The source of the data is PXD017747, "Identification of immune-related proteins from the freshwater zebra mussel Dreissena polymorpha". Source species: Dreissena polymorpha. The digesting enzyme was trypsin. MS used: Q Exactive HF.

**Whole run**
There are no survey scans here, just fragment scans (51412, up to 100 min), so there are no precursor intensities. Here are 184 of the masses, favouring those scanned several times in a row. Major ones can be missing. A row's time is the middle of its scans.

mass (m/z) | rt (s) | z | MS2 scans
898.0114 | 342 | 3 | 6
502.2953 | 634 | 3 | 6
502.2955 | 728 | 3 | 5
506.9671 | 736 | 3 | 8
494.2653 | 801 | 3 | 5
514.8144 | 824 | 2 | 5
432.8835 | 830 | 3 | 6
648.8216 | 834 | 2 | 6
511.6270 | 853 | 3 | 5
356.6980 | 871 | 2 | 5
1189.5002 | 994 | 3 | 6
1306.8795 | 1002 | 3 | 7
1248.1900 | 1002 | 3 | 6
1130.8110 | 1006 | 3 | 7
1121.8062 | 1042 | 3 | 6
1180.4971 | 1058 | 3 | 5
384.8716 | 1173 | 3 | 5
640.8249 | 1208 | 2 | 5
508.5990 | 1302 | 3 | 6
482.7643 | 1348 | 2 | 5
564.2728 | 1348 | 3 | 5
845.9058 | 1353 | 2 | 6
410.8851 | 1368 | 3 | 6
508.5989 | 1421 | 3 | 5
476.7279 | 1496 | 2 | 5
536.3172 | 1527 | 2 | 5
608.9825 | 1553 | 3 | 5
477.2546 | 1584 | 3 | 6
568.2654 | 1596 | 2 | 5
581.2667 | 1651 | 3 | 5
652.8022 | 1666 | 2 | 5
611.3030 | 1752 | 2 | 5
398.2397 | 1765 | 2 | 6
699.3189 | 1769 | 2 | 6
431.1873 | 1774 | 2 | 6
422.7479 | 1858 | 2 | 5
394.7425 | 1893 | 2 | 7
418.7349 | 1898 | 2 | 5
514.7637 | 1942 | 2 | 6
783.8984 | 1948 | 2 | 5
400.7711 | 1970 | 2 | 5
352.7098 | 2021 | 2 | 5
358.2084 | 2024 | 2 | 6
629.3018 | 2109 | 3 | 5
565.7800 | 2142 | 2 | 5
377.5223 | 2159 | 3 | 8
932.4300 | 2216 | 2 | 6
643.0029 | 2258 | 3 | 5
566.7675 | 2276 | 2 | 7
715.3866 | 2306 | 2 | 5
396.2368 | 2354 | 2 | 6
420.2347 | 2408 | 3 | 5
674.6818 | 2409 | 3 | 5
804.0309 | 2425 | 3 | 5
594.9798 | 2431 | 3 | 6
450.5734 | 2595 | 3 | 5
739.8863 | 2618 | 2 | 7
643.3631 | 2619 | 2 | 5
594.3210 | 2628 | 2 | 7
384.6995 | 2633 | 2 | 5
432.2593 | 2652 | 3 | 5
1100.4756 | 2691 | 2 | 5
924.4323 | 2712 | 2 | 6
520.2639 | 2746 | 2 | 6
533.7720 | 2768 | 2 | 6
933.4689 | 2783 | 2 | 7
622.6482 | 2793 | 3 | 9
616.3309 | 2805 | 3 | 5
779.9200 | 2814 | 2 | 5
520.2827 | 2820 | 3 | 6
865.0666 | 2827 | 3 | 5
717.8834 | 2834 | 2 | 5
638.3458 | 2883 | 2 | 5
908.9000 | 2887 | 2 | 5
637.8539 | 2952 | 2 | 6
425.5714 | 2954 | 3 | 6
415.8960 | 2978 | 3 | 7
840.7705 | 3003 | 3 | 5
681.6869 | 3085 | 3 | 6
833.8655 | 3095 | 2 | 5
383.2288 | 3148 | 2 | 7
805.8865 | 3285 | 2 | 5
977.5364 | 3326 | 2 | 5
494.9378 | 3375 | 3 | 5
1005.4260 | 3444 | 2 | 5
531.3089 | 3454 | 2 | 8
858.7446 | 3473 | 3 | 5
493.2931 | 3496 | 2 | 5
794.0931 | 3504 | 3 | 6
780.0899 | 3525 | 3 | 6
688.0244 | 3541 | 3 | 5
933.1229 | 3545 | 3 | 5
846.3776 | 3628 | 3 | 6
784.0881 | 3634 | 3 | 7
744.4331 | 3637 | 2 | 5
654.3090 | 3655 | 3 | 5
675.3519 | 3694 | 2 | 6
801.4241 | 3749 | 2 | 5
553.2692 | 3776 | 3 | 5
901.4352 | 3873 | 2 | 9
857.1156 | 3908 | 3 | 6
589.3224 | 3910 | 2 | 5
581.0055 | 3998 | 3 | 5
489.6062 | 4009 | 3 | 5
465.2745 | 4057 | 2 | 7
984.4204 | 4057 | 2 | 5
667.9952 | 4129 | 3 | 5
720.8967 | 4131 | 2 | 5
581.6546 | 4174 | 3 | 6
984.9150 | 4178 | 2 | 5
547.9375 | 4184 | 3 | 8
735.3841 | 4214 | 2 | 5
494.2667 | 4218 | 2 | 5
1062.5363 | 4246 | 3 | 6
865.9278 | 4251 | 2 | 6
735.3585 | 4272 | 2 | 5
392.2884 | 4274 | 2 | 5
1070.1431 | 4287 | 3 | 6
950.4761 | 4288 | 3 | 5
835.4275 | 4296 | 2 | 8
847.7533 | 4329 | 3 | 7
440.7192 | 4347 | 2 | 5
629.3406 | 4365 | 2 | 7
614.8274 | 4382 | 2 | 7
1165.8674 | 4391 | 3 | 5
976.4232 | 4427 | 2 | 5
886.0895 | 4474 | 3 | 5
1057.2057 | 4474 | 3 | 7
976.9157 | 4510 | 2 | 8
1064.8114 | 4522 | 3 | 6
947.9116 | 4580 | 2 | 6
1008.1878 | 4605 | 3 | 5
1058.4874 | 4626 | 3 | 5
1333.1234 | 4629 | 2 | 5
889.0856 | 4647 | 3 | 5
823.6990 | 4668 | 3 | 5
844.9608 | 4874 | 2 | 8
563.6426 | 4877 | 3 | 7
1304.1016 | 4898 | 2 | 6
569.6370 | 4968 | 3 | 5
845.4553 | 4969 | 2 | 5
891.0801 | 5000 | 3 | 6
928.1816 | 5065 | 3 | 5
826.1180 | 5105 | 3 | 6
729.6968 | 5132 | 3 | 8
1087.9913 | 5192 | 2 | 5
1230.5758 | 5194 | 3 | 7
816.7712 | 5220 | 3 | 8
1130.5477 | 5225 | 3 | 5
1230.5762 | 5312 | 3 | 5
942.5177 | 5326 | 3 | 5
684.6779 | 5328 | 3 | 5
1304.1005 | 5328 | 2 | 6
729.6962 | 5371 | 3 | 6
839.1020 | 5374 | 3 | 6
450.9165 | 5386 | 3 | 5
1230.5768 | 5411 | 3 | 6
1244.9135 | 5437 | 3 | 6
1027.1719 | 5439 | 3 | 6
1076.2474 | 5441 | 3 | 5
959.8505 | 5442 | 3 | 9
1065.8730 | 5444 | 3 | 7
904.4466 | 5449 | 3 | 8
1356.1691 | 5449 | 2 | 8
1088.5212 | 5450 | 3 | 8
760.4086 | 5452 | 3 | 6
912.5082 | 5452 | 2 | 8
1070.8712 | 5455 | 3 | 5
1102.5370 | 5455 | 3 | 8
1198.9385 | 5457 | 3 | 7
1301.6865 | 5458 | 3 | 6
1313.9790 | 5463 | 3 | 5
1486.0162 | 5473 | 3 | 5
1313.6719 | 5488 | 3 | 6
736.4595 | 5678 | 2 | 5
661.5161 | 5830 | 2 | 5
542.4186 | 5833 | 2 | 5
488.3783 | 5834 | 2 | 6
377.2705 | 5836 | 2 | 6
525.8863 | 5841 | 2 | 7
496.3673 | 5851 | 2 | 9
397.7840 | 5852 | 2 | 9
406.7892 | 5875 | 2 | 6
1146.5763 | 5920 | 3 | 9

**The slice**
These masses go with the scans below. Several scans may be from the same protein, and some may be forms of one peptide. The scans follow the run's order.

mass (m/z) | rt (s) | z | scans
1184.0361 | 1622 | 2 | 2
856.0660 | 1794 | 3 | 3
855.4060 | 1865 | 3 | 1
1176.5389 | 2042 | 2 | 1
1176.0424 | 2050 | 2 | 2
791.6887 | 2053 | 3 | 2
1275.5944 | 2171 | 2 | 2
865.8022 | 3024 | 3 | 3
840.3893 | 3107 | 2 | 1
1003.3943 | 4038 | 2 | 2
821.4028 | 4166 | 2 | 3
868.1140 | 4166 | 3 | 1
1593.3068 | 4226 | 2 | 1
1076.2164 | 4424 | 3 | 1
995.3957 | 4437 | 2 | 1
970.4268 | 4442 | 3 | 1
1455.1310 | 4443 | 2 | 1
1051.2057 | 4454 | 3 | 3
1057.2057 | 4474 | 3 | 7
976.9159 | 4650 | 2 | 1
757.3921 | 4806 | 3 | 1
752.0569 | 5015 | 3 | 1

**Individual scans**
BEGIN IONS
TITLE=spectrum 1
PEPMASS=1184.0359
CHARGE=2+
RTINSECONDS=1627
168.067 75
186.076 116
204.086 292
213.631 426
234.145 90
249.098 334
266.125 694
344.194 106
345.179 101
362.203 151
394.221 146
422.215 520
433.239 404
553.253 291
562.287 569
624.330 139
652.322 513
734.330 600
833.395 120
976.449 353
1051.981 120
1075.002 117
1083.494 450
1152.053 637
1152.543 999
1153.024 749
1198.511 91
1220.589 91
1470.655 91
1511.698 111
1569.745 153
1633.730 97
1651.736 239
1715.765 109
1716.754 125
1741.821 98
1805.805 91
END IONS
Fragment assignments: y2 +SK 234.145, y3 +Q 362.203, y4 +A 433.239, y5 +E 562.287, y7 +GD 734.330, y8 +V 833.395, y10 +SY 1083.494, y11 +D 1198.511, y14 +GQK 1511.698, y16 +GM(ox) 1715.765, b2 +HQ 266.125, b4 +GV 422.215, b5 +M 553.253, b6 +V 652.322, b15 1633.730, b17 +GD 1805.805, y3-H2O 344.194, y3-NH3 345.179, b2-NH3 249.098, b11-NH3 1152.543, b12-CH4SO 1220.589, b15-CH4SO 1569.745, a4 394.221, a6 624.330, y16+i 1716.754
Matches:
* HQGVMVGM(ox)GQKDSYVGDEAQSK | 0.99
From: Actin (DPMN_090958, A0A9D4QYS5)

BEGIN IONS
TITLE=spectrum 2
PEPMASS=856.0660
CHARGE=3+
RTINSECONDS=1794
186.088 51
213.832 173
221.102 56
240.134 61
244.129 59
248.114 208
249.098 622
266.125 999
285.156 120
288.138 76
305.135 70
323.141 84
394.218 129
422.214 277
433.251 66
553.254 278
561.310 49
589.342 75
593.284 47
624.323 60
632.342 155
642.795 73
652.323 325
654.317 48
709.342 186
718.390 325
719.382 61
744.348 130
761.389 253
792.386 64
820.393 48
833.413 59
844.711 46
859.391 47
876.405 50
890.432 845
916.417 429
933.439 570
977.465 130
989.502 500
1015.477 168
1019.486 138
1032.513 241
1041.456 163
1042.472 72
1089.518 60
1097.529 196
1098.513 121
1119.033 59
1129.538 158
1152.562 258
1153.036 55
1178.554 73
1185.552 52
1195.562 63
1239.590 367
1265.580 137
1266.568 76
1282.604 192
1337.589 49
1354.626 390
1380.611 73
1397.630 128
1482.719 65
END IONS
Relative to scan 1, the neutral mass is about 199.12 Da heavier. The peaks in common include that scan's b2, b4, b5 and b6. Shifted by that mass: that scan's y3 to 561.310 (y4 here), y5 to 761.389 (y6 here), y7 to 933.439 (y8 here), y8 to 1032.513 (y9 here), y10 to 1282.604 (y11 here).
Fragment assignments: y3 +SK(carb)R 433.251, y4 +Q 561.310, y5 +A 632.342, y6 +E 761.389, y7 +D 876.405, y8 +G 933.439, y9 +V 1032.513, y10 +Y 1195.562, y11 +S 1282.604, y12 +D 1397.630, b2 +HQ 266.125, b3 +G 323.141, b4 +V 422.214, b5 +M 553.254, b6 +V 652.323, b7 +G 709.342, b10 +M(ox)GQ 1041.456, b12(2+) +KD 642.795, y7-NH3 859.391, y8-NH3 916.417, y9-NH3 1015.477, y10-NH3 1178.554, y11-NH3 1265.580, y12-NH3 1380.611, b2-H2O 248.114, b2-NH3 249.098, b3-H2O 305.135, b8-CH4SO 792.386, b10-CH4SO 977.465, b12-H2O 1266.568, a4 394.218, a6 624.323, int QG 186.088, int KD 244.129, int QGV 285.156, int GVM 288.138
Matches:
* HQGVMVGM(ox)GQKDSYVGDEAQSK(carb)R | 0.85
From: Actin (DPMN_090958, A0A9D4QYS5)

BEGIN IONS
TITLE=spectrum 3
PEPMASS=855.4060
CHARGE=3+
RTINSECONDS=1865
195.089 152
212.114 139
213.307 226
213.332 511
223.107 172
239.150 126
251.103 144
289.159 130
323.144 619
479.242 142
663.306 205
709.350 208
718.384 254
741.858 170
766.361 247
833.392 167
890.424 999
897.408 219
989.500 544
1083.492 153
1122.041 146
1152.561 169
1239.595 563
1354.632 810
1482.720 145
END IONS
Fragment assignments: y6 718.384, y8 +GD 890.424, y9 +V 989.500, y10 +Y 1152.561, y11 +S 1239.595, y12 +D 1354.632, y13 +K 1482.720, y13(2+) 741.858, b2 +H(cam)Q 323.144, b4 +GV 479.242, b6 +MV 709.350, b7 +G 766.361, b8 +M 897.408, b12(2+) 663.306, int SY-CO 223.107, int SY 251.103
Matches:
* H(cam)QGVMVGMGQKDSYVGDEAQSKR | 0.85
* (cam)-HQGVMVGMGQKDSYVGDEAQSKR | 0.05
From: Actin (DPMN_090958, A0A9D4QYS5)

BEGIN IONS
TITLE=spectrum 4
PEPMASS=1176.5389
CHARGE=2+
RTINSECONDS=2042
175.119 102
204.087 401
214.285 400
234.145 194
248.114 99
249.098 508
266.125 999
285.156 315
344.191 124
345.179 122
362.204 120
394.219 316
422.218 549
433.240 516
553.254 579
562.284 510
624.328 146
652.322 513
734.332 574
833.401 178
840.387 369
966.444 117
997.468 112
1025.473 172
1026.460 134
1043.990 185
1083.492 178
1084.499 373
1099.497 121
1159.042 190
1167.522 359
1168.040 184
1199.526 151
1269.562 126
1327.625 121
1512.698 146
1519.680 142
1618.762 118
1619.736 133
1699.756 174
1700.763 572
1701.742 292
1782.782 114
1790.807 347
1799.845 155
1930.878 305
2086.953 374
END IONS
Against scan 1, this peptide measures about 14.99 Da lighter. The peaks in common include scan 1's b6, y2, y3, y4, y5, y7, y8 and y10. Moved by the same mass: that scan's b15 to 1618.762, b17 to 1790.807, y16 to 1700.763.
Fragment assignments: y2 +SK 234.145, y3 +Q 362.204, y4 +A 433.240, y5 +E 562.284, y7 +GD 734.332, y8 +V 833.401, y10 +SY 1083.492, y14 1512.698, y16 +GM 1700.763, y17 +V 1799.845, y18 +M 1930.878, y20 +GV 2086.953, y20(2+) 1043.990, b2 +HQ 266.125, b4 +GV 422.218, b5 +M 553.254, b6 +V 652.322, b8 +GM 840.387, b10 +GQ(deam) 1026.460, b12 +KD 1269.562, b14 +SY 1519.680, b15 +V 1618.762, b17 +GD 1790.807, y3-H2O 344.191, y3-NH3 345.179, y17-NH3 1782.782, y21-NH3(2+) 1099.497, b2-H2O 248.114, b2-NH3 249.098, a4 394.219, a6 624.328, precursor-H2O(2+) 1167.522, precursor-NH3(2+) 1168.040, int QGV 285.156
Matches:
* HQGVMVGMGQ(deam)KDSYVGDEAQSK | 0.60
From: Actin (DPMN_090958, A0A9D4QYS5), if the peptide is right

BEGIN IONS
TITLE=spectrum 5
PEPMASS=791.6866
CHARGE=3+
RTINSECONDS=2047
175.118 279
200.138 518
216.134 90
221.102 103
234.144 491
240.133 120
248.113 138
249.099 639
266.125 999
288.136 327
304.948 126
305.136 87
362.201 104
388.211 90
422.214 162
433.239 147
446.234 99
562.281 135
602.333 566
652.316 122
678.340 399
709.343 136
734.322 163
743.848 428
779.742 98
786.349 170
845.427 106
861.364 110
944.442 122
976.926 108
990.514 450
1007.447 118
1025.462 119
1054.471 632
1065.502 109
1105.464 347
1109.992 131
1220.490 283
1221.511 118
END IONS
Against scan 1, the neutral mass is about 5.98 Da heavier. Shared peaks include that scan's b2, b4, b6, y2, y3, y4 and y5.
Fragment assignments: y2 +SK 234.144, y3 +Q 362.201, y4 +A 433.239, y5 +E 562.281, y10 1105.464, y11 +D 1220.490, y16(2+) 861.364, y20(2+) 1054.471, b2 +HQ 266.125, b4 +GV 422.214, b6 +MV 652.316, b7 +G 709.343, b10 +MGQ 1025.462, y2-H2O 216.134, y21-NH3(2+) 1109.992, b2-H2O 248.113, b2-NH3 249.099, b3-H2O 305.136, b10-H2O 1007.447, int GVM 288.136
Matches:
* HQGVMVGMGQKDSYVGDEAQSK with a sodium ion in place of a proton (+21.982 Da) (unlocalised) | 0.90
From: Actin (DPMN_090958, A0A9D4QYS5)

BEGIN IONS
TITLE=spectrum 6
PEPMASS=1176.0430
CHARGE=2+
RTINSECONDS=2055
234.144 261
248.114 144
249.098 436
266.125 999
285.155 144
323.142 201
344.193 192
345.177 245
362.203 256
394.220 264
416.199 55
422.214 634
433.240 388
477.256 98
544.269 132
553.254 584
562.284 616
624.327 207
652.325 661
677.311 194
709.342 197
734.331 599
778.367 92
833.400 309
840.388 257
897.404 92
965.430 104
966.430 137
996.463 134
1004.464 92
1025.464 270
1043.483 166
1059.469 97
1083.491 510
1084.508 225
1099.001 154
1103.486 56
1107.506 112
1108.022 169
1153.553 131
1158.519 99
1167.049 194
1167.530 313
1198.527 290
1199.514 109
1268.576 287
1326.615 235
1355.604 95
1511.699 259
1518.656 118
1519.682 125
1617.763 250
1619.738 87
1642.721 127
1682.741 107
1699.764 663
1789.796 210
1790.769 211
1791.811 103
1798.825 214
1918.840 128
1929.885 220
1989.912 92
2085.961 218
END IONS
Compared with scan 1, the neutral mass is about 15.99 Da lighter. Recurring here: that scan's y3, y4, y5, y7, y8, y10, y11 and y14. Moved by the same mass: that scan's b15 to 1617.763, b17 to 1789.796, y16 to 1699.764.
Fragment assignments: y2 +SK 234.144, y3 +Q 362.203, y4 +A 433.240, y5 +E 562.284, y6 +D 677.311, y7 +G 734.331, y8 +V 833.400, y9 +Y 996.463, y10 +S 1083.491, y11 +D 1198.527, y12 +K 1326.615, y14 +GQ 1511.699, y15 +M 1642.721, y16 +G 1699.764, y17 +V 1798.825, y18 +M 1929.885, y18(2+) 965.430, y20 +GV 2085.961, y20(2+) 1043.483, y21(2+) +Q 1107.506, b2 +HQ 266.125, b3 +G 323.142, b4 +V 422.214, b5 +M 553.254, b6 +V 652.325, b7 +G 709.342, b8 +M 840.388, b9 +G 897.404, b10 +Q 1025.464, b11 +K 1153.553, b12 +D 1268.576, b13 +S 1355.604, b15 +YV 1617.763, b17 +GD 1789.796, b18 +E 1918.840, b20(2+) +AQ 1059.469, y3-H2O 344.193, y3-NH3 345.177, y5-H2O 544.269, y16-NH3 1682.741, y21-NH3(2+) 1099.001, b2-H2O 248.114, b2-NH3 249.098, a4 394.220, a6 624.327, precursor-H2O(2+) 1167.049, precursor-NH3(2+) 1167.530, int QGV 285.155, int QGVM 416.199
Matches:
* HQGVMVGMGQKDSYVGDEAQSK | 0.99
From: Actin (DPMN_090958, A0A9D4QYS5)

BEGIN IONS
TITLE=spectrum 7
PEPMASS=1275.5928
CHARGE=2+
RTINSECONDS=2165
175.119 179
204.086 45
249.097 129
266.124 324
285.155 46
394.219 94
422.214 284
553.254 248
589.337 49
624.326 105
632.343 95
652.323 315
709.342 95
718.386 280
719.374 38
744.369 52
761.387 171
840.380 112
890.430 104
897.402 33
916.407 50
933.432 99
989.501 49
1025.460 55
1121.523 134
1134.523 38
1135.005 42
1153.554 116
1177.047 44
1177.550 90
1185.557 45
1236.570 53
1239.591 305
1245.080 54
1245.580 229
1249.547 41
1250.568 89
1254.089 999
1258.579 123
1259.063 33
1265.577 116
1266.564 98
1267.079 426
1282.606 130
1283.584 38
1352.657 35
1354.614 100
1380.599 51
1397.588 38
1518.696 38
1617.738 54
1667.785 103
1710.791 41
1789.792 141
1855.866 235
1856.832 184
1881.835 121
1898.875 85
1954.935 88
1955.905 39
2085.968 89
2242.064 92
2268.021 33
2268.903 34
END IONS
Relative to scan 2, this peptide measures about 16.01 Da lighter. Recurring here: that scan's b4, b5, b6, b7, y5, y6, y8 and y11. Shifted by that mass: scan 2's b10 to 1025.460.
Fragment assignments: y1 +R 175.119, y5 632.343, y6 +E 761.387, y8 +GD 933.432, y11 +SYV 1282.606, y15 1710.791, y17 +GM 1898.875, b2 +HQ 266.124, b4 +GV 422.214, b5 +M 553.254, b6 +V 652.323, b7 +G 709.342, b8 +M 840.380, b9 +G 897.402, b10 +Q 1025.460, b11 +K 1153.554, b14 +DSY 1518.696, b15 +V 1617.738, b17 +GD 1789.792, y6-NH3 744.369, y8-NH3 916.407, y10-H2O 1177.550, y11-NH3 1265.577, y12-NH3 1380.599, y17-NH3 1881.835, y21-NH3 2268.021, y21-NH3(2+) 1134.523, b2-NH3 249.097, b12-H2O 1250.568, a4 394.219, a6 624.326, precursor-NH3(2+) 1267.079, int QGV 285.155
Matches:
* HQGVMVGMGQKDSYVGDEAQSK(carb)R | 0.70
From: Actin (DPMN_090958, A0A9D4QYS5), if the peptide is right

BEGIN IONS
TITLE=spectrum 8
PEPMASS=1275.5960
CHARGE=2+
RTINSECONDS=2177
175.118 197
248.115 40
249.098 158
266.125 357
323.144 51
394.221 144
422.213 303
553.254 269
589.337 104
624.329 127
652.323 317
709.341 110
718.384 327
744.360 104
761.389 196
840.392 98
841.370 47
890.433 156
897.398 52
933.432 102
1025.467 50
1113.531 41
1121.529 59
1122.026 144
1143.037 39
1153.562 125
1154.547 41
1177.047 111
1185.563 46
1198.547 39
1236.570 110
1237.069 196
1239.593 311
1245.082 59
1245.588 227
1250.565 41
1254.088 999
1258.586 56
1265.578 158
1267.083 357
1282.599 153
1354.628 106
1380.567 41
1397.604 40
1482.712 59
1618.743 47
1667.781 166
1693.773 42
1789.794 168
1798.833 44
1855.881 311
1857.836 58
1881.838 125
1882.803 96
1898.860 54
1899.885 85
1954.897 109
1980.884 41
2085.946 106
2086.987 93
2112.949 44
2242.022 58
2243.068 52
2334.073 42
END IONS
Fragment assignments: no ion series assigned
Matches: not identified

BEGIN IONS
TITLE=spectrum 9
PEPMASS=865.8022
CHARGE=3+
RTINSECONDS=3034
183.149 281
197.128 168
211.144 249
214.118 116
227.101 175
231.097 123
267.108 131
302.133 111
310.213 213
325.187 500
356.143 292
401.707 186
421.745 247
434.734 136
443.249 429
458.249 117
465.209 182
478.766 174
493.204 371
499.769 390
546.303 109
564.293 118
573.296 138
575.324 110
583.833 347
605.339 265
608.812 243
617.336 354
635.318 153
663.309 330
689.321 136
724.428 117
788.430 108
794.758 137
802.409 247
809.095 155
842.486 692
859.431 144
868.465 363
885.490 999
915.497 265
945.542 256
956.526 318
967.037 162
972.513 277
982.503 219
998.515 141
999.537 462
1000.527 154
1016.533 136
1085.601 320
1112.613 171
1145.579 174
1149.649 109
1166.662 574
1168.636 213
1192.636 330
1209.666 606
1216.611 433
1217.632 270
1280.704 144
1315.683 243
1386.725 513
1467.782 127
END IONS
Fragment assignments: y4 546.303, y5 +A 617.336, y6 +K(carb) 788.430, y7 +P 885.490, y7(2+) 443.249, y8 +N 999.537, y9 +L 1112.613, y10 +P 1209.666, y10(2+) 605.339, y11 +A 1280.704, y17(2+) 967.037, y21(3+) 809.095, b6 663.309, b8 +PV 859.431, b9 +L 972.513, b10 +L 1085.601, b12 +TE 1315.683, b13 +A 1386.725, y7-NH3 868.465, y7-NH3(2+) 434.734, y8-NH3 982.503, y10-NH3 1192.636, b11-H2O 1168.636, a6 635.318, int PL-CO 183.149, int PV 197.128, int PL 211.144, int PE 227.101, int TE 231.097, int EH 267.108, int TEA 302.133, int PVL 310.213, int PLN 325.187, int PEE 356.143, int PEEH 493.204, int PEEHPV 689.321
Matches:
* VAPEEHPVLLTEAPLNPK(carb)ANREK | 0.90
From: Actin (DPMN_090958, A0A9D4QYS5)

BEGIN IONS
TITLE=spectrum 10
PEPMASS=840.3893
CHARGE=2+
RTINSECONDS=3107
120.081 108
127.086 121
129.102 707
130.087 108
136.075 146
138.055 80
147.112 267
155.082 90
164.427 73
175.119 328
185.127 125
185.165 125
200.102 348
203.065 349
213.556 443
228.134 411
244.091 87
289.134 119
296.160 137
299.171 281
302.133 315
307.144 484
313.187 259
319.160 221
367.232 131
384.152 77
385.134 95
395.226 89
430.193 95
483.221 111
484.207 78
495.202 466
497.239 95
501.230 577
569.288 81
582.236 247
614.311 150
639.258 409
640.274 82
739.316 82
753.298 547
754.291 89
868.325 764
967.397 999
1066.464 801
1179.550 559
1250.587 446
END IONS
Fragment assignments: y1 +K 147.112, y2 +C(cam) 307.144, y4 +GM 495.202, y5 +S 582.236, y6 +G 639.258, y7 +N 753.298, y8 +D 868.325, y9 +V 967.397, y9(2+) 484.207, y10 +V 1066.464, y11 +L 1179.550, y12 +A 1250.587, b2 +SD 203.065, b3 +V 302.133, b4 +Q 430.193, b5 +A 501.230, b6 +L 614.311, y1-H2O 129.102, y1-NH3 130.087, y2-H2O 289.134, b5-H2O 483.221, int AL 185.127, int QA 200.102, int VQ 228.134, int VQA 299.171, int QAL 313.187
Matches:
* SDVQALVVDNGSGMC(cam)K | 0.99
From: Actin (DPMN_090958, A0A9D4QYS5)

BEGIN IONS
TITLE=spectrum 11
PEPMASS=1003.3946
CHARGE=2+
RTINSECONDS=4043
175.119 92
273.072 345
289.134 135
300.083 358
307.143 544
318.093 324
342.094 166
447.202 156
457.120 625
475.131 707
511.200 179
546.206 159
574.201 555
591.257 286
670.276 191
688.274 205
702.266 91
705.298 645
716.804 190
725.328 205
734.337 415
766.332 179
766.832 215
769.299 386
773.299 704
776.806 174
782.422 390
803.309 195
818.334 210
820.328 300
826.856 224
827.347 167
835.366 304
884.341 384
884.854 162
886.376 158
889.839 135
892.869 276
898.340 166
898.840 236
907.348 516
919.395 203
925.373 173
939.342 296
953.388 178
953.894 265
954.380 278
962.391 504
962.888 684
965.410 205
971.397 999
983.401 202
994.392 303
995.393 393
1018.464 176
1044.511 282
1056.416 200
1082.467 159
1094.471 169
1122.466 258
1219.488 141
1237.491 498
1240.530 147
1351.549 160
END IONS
Fragment assignments: no ion series assigned
Matches: not identified

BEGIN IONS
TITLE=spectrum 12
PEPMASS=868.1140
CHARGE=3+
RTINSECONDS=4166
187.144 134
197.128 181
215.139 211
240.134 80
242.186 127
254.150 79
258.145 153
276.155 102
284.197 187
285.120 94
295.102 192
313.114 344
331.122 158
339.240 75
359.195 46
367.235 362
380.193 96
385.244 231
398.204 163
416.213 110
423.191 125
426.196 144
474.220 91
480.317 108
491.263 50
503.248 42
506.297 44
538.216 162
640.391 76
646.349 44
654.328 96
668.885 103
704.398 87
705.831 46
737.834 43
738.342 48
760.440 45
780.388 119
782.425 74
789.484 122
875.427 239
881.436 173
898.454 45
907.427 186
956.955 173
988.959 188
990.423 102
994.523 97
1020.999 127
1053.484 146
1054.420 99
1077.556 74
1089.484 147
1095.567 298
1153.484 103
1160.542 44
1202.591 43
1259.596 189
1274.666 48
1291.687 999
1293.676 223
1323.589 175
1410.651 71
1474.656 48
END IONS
Fragment assignments: no ion series assigned
Matches: no peptide assigned

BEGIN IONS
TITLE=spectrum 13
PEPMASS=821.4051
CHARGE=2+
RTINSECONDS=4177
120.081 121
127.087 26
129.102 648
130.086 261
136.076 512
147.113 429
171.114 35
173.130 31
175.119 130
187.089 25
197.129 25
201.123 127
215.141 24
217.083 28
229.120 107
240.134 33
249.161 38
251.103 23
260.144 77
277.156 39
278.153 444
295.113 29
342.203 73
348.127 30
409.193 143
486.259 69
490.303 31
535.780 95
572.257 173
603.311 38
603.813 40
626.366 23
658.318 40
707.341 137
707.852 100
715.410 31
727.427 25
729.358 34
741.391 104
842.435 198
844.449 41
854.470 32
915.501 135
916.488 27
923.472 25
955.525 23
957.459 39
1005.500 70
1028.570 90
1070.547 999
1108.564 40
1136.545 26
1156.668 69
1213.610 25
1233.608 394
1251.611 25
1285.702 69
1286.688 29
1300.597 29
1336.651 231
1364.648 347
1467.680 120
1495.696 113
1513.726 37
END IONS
Fragment assignments: y1 +K 147.113, y2 +M 278.153, y3 +M 409.193, y4 +Y 572.257, y11 1300.597, y12(2+) +L 707.341, b2 +LD 229.120, b3 +L 342.203, b6 +AGR 626.366, b7 +D 741.391, b8 +L 854.470, b9 +T 955.525, b10 +D 1070.547, b10(2+) 535.780, b11 +Y 1233.608, b12 +M 1364.648, b13 +M 1495.696, y1-H2O 129.102, y1-NH3 130.086, y2-H2O 260.144, a2 201.123, a12 1336.651, int LT-H2O 197.129, int LT 215.141, int TD 217.083, int YM 295.113, immonium Y 136.076
Matches:
* LDLAGRDLTDYMMK | 0.99
From: Actin (DPMN_090958, A0A9D4QYS5)

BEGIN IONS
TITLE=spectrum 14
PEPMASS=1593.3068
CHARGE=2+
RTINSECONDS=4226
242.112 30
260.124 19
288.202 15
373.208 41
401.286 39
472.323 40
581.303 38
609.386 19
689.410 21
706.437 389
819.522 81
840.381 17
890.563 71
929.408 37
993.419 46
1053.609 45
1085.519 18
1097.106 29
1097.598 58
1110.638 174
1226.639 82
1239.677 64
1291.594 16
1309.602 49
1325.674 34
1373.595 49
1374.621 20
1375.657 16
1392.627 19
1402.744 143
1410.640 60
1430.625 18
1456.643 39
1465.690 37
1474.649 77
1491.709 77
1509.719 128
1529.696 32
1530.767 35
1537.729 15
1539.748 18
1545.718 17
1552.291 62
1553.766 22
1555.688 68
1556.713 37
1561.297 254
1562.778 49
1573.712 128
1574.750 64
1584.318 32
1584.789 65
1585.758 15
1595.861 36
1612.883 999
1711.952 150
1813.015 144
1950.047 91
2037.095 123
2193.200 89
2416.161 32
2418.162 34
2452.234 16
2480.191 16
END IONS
Fragment assignments: y2 +LR 288.202, y3 +I 401.286, y4 +A 472.323, y5 +H 609.386, y6 +P 706.437, y7 +L 819.522, y8 +A 890.563, y9 +Y 1053.609, y10 +G 1110.638, y11 +E 1239.677, y12 +Y 1402.744, y14 +PI 1612.883, y15 +V 1711.952, y16 +T 1813.015, y17 +H 1950.047, y18 +S 2037.095, y20 +GV 2193.200, y20(2+) 1097.106, y23 +SGD 2452.234, y23(2+) 1226.639, b3 +TTG 260.124, b4 +I 373.208, b10 993.419, b14 1373.595, b15 +T 1474.649, b16 +V 1573.712, b24 2480.191, y6-NH3 689.410, y14-NH3 1595.861, b3-H2O 242.112, b14-CH4SO 1309.602, b15-CH4SO 1410.640, b15-H2O 1456.643, b16-CH4SO 1509.719, b16-H2O 1555.688, b24-CH4SO 2416.161, a16 1545.718, precursor-CH4SO(2+) 1561.297, precursor-H2O(2+) 1584.318, precursor-NH3(2+) 1584.789
Matches:
* TTGIVM(ox)DSGDGVSHTVPIYEGYALPHAILR | 0.99
From: Actin (DPMN_090958, A0A9D4QYS5)

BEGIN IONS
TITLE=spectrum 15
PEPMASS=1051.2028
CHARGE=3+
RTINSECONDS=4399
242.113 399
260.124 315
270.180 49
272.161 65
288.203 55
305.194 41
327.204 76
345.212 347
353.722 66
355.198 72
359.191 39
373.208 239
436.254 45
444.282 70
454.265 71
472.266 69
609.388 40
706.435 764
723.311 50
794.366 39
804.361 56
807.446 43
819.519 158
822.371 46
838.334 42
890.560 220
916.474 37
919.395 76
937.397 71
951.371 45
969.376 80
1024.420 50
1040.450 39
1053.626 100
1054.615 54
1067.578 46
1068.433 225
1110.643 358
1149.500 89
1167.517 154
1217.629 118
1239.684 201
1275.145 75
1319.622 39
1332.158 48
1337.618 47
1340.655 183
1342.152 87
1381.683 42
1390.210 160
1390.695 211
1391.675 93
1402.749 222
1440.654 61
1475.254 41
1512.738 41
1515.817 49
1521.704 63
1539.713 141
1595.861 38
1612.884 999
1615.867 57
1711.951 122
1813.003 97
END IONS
Fragment assignments: y2 +LR 288.203, y5 +HAI 609.388, y5(2+) 305.194, y6 +P 706.435, y6(2+) 353.722, y7 +L 819.519, y8 +A 890.560, y9 +Y 1053.626, y10 +G 1110.643, y11 +E 1239.684, y12 +Y 1402.749, y13 +I 1515.817, y14 +P 1612.884, y15 +V 1711.951, y16 +T 1813.003, y23(2+) 1217.629, y24(2+) +D 1275.145, y26(2+) +VM 1390.210, y28(2+) +GI 1475.254, b3 +TTG 260.124, b4 +I 373.208, b15 1440.654, b16 +V 1539.713, b26(2+) 1340.655, y6-NH3(2+) 345.212, y14-NH3 1595.861, y25-NH3(2+) 1332.158, y26-NH3(2+) 1381.683, b3-H2O 242.113, b4-H2O 355.198, b5-H2O 454.265, b16-H2O 1521.704, int GIV 270.180, int TGI 272.161
Matches:
* TTGIVMDSGDGVS(-h2o)HTVPIYEGYALPHAILR | 0.30
* TTGIVMDS(-h2o)GDGVSHTVPIYEGYALPHAILR | 0.30
* TTGIVMDSGD(-h2o)GVSHTVPIYEGYALPHAILR | 0.25
From: Actin (DPMN_090958, A0A9D4QYS5)

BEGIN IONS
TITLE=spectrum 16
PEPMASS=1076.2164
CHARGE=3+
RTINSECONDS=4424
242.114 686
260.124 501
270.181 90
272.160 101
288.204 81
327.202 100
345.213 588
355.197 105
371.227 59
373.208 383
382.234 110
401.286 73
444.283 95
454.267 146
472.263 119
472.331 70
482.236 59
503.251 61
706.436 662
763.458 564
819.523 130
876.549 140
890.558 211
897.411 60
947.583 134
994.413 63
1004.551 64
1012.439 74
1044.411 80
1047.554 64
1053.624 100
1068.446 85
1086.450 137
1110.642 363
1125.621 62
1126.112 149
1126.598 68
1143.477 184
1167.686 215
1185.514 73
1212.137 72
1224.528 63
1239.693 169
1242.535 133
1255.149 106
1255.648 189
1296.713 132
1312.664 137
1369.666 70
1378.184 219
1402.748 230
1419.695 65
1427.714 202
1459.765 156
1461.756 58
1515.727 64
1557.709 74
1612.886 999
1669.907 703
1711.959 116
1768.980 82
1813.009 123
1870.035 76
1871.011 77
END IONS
Compared with scan 14, the neutral mass is about 41.03 Da heavier. Shared peaks include scan 14's y8, y9, y10, y11, y12, y14, y15 and y16.
Fragment assignments: y2 +LR 288.204, y3 +I 401.286, y4 +A 472.331, y6 +PH 706.436, y7 +L 819.523, y8 +A 890.558, y9 +Y 1053.624, y10 +G 1110.642, y11 +E 1239.693, y12 +Y 1402.748, y14 +PI 1612.886, y15 +V 1711.959, y16 +T 1813.009, y18(2+) +SH(cam) 1047.554, y20(2+) +GV 1125.621, y23(2+) +SGD 1255.149, y24(2+) +D 1312.664, y25(2+) +M 1378.184, y26(2+) +V 1427.714, b3 +TTG 260.124, b4 +I 373.208, y6-NH3(2+) 345.213, y25-NH3(2+) 1369.666, b3-H2O 242.114, b4-H2O 355.197, b5-H2O 454.267, int GIV 270.181, int TGI 272.160, int TGIV 371.227, int VSH(cam)T 482.236, int PIYE 503.251, y23(2+)+i 1255.648
Matches:
* TTGIVMDSGDGVSH(cam)TVPIYEGYALPHAILR | 0.60
From: Actin (DPMN_090958, A0A9D4QYS5), if the peptide is right

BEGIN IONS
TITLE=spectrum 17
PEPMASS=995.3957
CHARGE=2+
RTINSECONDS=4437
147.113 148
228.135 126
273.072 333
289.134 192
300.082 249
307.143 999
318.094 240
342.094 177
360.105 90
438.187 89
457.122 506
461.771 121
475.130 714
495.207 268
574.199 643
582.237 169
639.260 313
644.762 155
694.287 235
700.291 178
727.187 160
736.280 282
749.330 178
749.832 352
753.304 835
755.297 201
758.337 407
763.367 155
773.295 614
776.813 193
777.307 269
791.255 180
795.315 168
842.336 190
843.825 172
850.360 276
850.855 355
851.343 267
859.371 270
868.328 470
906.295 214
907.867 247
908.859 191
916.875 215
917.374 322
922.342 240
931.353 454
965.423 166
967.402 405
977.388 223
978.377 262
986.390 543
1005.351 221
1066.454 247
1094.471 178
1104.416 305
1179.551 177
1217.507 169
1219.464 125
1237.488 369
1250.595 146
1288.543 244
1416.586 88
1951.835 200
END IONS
Fragment assignments: no ion series assigned
Matches: unknown

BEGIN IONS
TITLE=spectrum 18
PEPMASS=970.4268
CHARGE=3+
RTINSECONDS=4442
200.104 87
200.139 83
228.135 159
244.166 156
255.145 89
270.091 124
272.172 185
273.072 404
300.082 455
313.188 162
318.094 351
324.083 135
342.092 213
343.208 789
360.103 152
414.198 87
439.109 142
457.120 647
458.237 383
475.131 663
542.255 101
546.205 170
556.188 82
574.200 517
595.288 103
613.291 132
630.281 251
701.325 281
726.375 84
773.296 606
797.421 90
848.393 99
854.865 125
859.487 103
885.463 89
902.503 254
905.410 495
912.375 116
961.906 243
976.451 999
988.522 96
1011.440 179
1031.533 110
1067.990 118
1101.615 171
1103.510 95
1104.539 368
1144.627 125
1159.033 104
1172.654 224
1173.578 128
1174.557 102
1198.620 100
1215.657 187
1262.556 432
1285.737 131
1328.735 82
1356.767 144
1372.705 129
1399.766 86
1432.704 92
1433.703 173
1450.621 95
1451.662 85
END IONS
Fragment assignments: y2 +PR 272.172, y3 +A 343.208, y4 +D 458.237, y6 +GD 630.281, y7 +A 701.325, y8 +F 848.393, y9 +G 905.410, y10 +A 976.451, y11 +K 1104.539, b2 +(ac)-DD 273.072, b3 +S 360.103, b4 +D 475.131, b5 +V 574.200, b7 +QA 773.296, y2-NH3 255.145, b3-H2O 342.092, b4-H2O 457.120, b5-H2O 556.188, a5 546.205, int QA 200.104, int KA 200.139, int VQ 228.135, int DSD-H2O 300.082, int QAL 313.188, int DSD 318.094, int DVQA 414.198
Matches:
* (ac)-DDSDVQALVVDNGSGMC(cam)KAGFAGDDAPR | 0.99
From: Actin (DPMN_090958, A0A9D4QYS5)

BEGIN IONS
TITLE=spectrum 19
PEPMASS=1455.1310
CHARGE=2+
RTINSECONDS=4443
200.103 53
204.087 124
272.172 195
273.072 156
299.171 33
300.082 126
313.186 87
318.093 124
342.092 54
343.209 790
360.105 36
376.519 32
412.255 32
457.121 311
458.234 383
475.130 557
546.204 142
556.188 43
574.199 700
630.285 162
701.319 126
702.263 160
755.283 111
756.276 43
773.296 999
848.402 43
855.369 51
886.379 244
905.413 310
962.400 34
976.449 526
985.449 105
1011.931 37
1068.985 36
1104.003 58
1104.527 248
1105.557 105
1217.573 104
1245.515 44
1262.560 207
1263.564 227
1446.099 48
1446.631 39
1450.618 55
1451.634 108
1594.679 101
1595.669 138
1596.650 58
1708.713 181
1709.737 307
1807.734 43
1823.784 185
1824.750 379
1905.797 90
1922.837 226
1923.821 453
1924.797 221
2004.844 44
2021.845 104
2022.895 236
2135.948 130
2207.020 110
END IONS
Same neutral mass as scan 18, in a different charge state and at about the same time. Recurring here: scan 18's b7, y2, y3, y4, y6, y7, y9 and y10.
Fragment assignments: y2 +PR 272.172, y3 +A 343.209, y4 +D 458.234, y6 +GD 630.285, y7 +A 701.319, y9 +GF 905.413, y10 +A 976.449, y21(2+) 1068.985, b2 +(ac)-DD 273.072, b3 +S 360.105, b4 +D 475.130, b5 +V 574.199, b6 +Q 702.263, b7 +A 773.296, b8 +L 886.379, b9 +V 985.449, b19 2004.844, y18-H2O 1807.734, b3-H2O 342.092, b4-H2O 457.121, b5-H2O 556.188, b7-H2O 755.283, b7-NH3 756.276, a5 546.204, precursor-NH3(2+) 1446.631, int QA 200.103, int VQA 299.171, int DSD-H2O 300.082, int QAL 313.186, int DSD 318.093, int VQAL 412.255
Matches:
* (ac)-DDSDVQALVVDNGSGMC(cam)KAGFAGDDAPR | 0.99
From: Actin (DPMN_090958, A0A9D4QYS5)

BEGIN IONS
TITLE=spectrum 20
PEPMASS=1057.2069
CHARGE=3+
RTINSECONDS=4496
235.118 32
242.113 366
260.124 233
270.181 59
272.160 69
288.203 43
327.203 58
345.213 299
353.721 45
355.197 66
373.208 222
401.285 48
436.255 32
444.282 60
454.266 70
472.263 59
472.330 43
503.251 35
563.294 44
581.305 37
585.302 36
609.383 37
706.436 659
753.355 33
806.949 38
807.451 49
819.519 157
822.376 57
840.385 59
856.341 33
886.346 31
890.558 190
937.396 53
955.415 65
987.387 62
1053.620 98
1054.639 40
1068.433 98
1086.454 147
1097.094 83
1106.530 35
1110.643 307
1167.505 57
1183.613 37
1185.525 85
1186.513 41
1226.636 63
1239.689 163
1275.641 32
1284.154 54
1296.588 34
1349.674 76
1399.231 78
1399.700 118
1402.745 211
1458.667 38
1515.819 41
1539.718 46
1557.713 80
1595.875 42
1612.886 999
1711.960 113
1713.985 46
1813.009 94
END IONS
Against scan 14, the neutral mass is about 16.00 Da lighter. The peaks in common include scan 14's y10, y11, y12, y14, y15, y16, y20(2+) and y23(2+). Shifted by that mass: scan 14's b15 to 1458.667, b16 to 1557.713.
Fragment assignments: y2 +LR 288.203, y3 +I 401.285, y4 +A 472.330, y5 +H 609.383, y6 +P 706.436, y6(2+) 353.721, y7 +L 819.519, y8 +A 890.558, y9 +Y 1053.620, y10 +G 1110.643, y11 +E 1239.689, y12 +Y 1402.745, y13 +I 1515.819, y14 +P 1612.886, y14(2+) 806.949, y15 +V 1711.960, y16 +T 1813.009, y20(2+) 1097.094, y23(2+) +SGD 1226.636, y24(2+) +D 1284.154, y25(2+) +M 1349.674, b3 +TTG 260.124, b4 +I 373.208, b15 1458.667, b16 +V 1557.713, y6-NH3(2+) 345.213, y14-NH3 1595.875, y24-NH3(2+) 1275.641, b3-H2O 242.113, b4-H2O 355.197, b5-H2O 454.266, b6-H2O 585.302, b16-H2O 1539.718, int PH 235.118, int GIV 270.181, int TGI 272.160, int PIYE 503.251, y14(2+)+i 807.451
Matches:
* TTGIVMDSGDGVSHTVPIYEGYALPHAILR | 0.99
From: Actin (DPMN_090958, A0A9D4QYS5)

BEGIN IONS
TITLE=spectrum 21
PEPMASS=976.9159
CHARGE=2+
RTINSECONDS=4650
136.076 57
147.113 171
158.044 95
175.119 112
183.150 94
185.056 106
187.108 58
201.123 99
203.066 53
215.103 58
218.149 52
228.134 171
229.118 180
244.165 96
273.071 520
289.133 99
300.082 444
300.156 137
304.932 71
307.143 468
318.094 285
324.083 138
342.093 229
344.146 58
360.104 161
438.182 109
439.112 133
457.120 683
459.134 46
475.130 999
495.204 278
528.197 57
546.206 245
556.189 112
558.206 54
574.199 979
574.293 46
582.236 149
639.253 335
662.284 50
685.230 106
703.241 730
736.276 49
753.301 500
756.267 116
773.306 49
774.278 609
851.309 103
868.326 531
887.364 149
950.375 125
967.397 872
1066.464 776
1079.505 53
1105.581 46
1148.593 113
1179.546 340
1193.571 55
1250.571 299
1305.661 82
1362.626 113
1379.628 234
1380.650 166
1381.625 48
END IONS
Fragment assignments: no ion series assigned
Matches: no reliable match

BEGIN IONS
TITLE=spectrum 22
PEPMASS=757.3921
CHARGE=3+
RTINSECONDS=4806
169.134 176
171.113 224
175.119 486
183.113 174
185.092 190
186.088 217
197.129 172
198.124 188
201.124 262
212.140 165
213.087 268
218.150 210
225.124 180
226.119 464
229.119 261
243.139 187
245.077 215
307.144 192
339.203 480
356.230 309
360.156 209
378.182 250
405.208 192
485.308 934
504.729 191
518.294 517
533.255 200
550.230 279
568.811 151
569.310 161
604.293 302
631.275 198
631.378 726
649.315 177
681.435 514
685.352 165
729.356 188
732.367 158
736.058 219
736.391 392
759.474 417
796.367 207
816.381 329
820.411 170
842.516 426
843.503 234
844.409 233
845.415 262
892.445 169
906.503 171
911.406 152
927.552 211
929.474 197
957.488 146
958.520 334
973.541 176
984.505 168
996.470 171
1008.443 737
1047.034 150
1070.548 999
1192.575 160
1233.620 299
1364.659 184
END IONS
Compared with scan 13, this peptide measures about 628.36 Da heavier. Shared peaks include that scan's b2, b10, b11 and b12. Moved by the same mass: that scan's y2 to 906.503 (y7 here).
Fragment assignments: y1 +R 175.119, y3 +TE 405.208, y4 +L 518.294, y5 +I 631.378, y6 +K 759.474, y7 +M(ox) 906.503, y15(2+) 929.474, b2 +LD 229.119, b10 1070.548, b11 +Y 1233.620, b12 +M 1364.659, y7-CH4SO 842.516, y10-H2O(2+) 649.315, y14-NH3(2+) 892.445, a2 201.124, precursor-CH4SO(3+) 736.058, precursor-CH4SO(3+)+i 736.391
Matches:
* LDLAGRDLTDYMM(ox)KILTER | 0.95
* LDLAGRDLTDYM(ox)MKILTER | 0.05
From: Actin (DPMN_090958, A0A9D4QYS5)

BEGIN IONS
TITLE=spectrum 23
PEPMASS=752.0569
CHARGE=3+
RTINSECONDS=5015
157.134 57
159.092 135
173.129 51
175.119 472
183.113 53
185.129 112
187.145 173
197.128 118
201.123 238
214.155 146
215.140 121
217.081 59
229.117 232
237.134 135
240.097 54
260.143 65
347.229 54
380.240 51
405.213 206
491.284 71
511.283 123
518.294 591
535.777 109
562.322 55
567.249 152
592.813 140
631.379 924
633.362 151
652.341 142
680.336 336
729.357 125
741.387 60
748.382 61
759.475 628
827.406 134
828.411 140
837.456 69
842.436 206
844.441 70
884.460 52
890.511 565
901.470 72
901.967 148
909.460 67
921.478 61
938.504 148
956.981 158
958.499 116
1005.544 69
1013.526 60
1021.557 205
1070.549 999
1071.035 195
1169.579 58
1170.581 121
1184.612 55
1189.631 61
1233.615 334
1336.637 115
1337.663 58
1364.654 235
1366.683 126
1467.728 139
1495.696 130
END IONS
Relative to scan 22, this peptide measures about 16.01 Da lighter. Recurring here: that scan's b10, b11, b12, y1, y3, y4, y5 and y6. Moved by the same mass, divided by the ion's charge: scan 22's y7 to 890.511, y15(2+) to 921.478.
Fragment assignments: y1 +R 175.119, y3 +TE 405.213, y4 +L 518.294, y5 +I 631.379, y6 +K 759.475, y6(2+) 380.240, y7 +M 890.511, y8 +M 1021.557, y8(2+) 511.283, y9 +Y 1184.612, y9(2+) 592.813, y15(2+) 921.478, y16(2+) +A 956.981, y17(2+) +L 1013.526, y18(2+) +D 1071.035, b2 +LD 229.117, b7 741.387, b10 +LTD 1070.549, b10(2+) 535.777, b11 +Y 1233.615, b12 +M 1364.654, b13 +M 1495.696, y12-H2O(2+) 748.382, b8-NH3 837.456, b9-NH3 938.504, a2 201.123, int LA-CO 157.134, int LA 185.129, int LT-CO 187.145, int LT-H2O 197.128, int LT 215.140, int TD 217.081, int MK 260.143
Matches:
* LDLAGRDLTDYMMKILTER | 0.99
From: Actin (DPMN_090958, A0A9D4QYS5)

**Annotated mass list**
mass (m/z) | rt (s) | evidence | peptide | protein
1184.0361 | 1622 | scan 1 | HQGVMVGM(ox)GQKDSYVGDEAQSK | Actin (A0A9D4QYS5)
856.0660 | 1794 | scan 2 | HQGVMVGM(ox)GQKDSYVGDEAQSK(carb)R | Actin (A0A9D4QYS5)
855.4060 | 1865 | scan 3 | H(cam)QGVMVGMGQKDSYVGDEAQSKR (site uncertain) | Actin (A0A9D4QYS5)
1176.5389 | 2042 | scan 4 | HQGVMVGMGQ(deam)KDSYVGDEAQSK (uncertain) | Actin (A0A9D4QYS5), if the peptide is right
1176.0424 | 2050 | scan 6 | HQGVMVGMGQKDSYVGDEAQSK | Actin (A0A9D4QYS5)
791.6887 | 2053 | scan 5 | HQGVMVGMGQKDSYVGDEAQSK plus a sodium ion in place of a proton (+21.982 Da), site not determined | Actin (A0A9D4QYS5)
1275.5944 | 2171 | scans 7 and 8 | HQGVMVGMGQKDSYVGDEAQSK(carb)R (uncertain) | Actin (A0A9D4QYS5), if the peptide is right
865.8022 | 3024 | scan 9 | VAPEEHPVLLTEAPLNPK(carb)ANREK | Actin (A0A9D4QYS5)
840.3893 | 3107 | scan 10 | SDVQALVVDNGSGMC(cam)K | Actin (A0A9D4QYS5)
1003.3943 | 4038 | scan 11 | not assigned | -
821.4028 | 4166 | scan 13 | LDLAGRDLTDYMMK | Actin (A0A9D4QYS5)
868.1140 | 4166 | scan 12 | not assigned | -
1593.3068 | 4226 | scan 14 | TTGIVM(ox)DSGDGVSHTVPIYEGYALPHAILR | Actin (A0A9D4QYS5)
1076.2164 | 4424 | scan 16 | TTGIVMDSGDGVSH(cam)TVPIYEGYALPHAILR (uncertain) | Actin (A0A9D4QYS5), if the peptide is right
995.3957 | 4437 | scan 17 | not assigned | -
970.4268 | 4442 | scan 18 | (ac)-DDSDVQALVVDNGSGMC(cam)KAGFAGDDAPR | Actin (A0A9D4QYS5)
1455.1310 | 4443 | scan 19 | (ac)-DDSDVQALVVDNGSGMC(cam)KAGFAGDDAPR | Actin (A0A9D4QYS5)
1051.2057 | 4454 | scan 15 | TTGIVMDSGDGVS(-h2o)HTVPIYEGYALPHAILR (site uncertain) | Actin (A0A9D4QYS5)
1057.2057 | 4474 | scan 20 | TTGIVMDSGDGVSHTVPIYEGYALPHAILR | Actin (A0A9D4QYS5)
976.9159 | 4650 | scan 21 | not assigned | -
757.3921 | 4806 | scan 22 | LDLAGRDLTDYMM(ox)KILTER (site uncertain) | Actin (A0A9D4QYS5)
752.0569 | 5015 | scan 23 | LDLAGRDLTDYMMKILTER | Actin (A0A9D4QYS5)

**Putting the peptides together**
- Scans 1, 2, 3, 5, 6, 9, 10, 13, 14, 15, 18, 19, 20, 22 and 23: 8 peptides of Actin (DPMN_090958, A0A9D4QYS5). These scans cover residues 2-29, 41-63, 97-119 and 149-197 of its 376 residues. Scans 4, 7 and 16 may belong here too.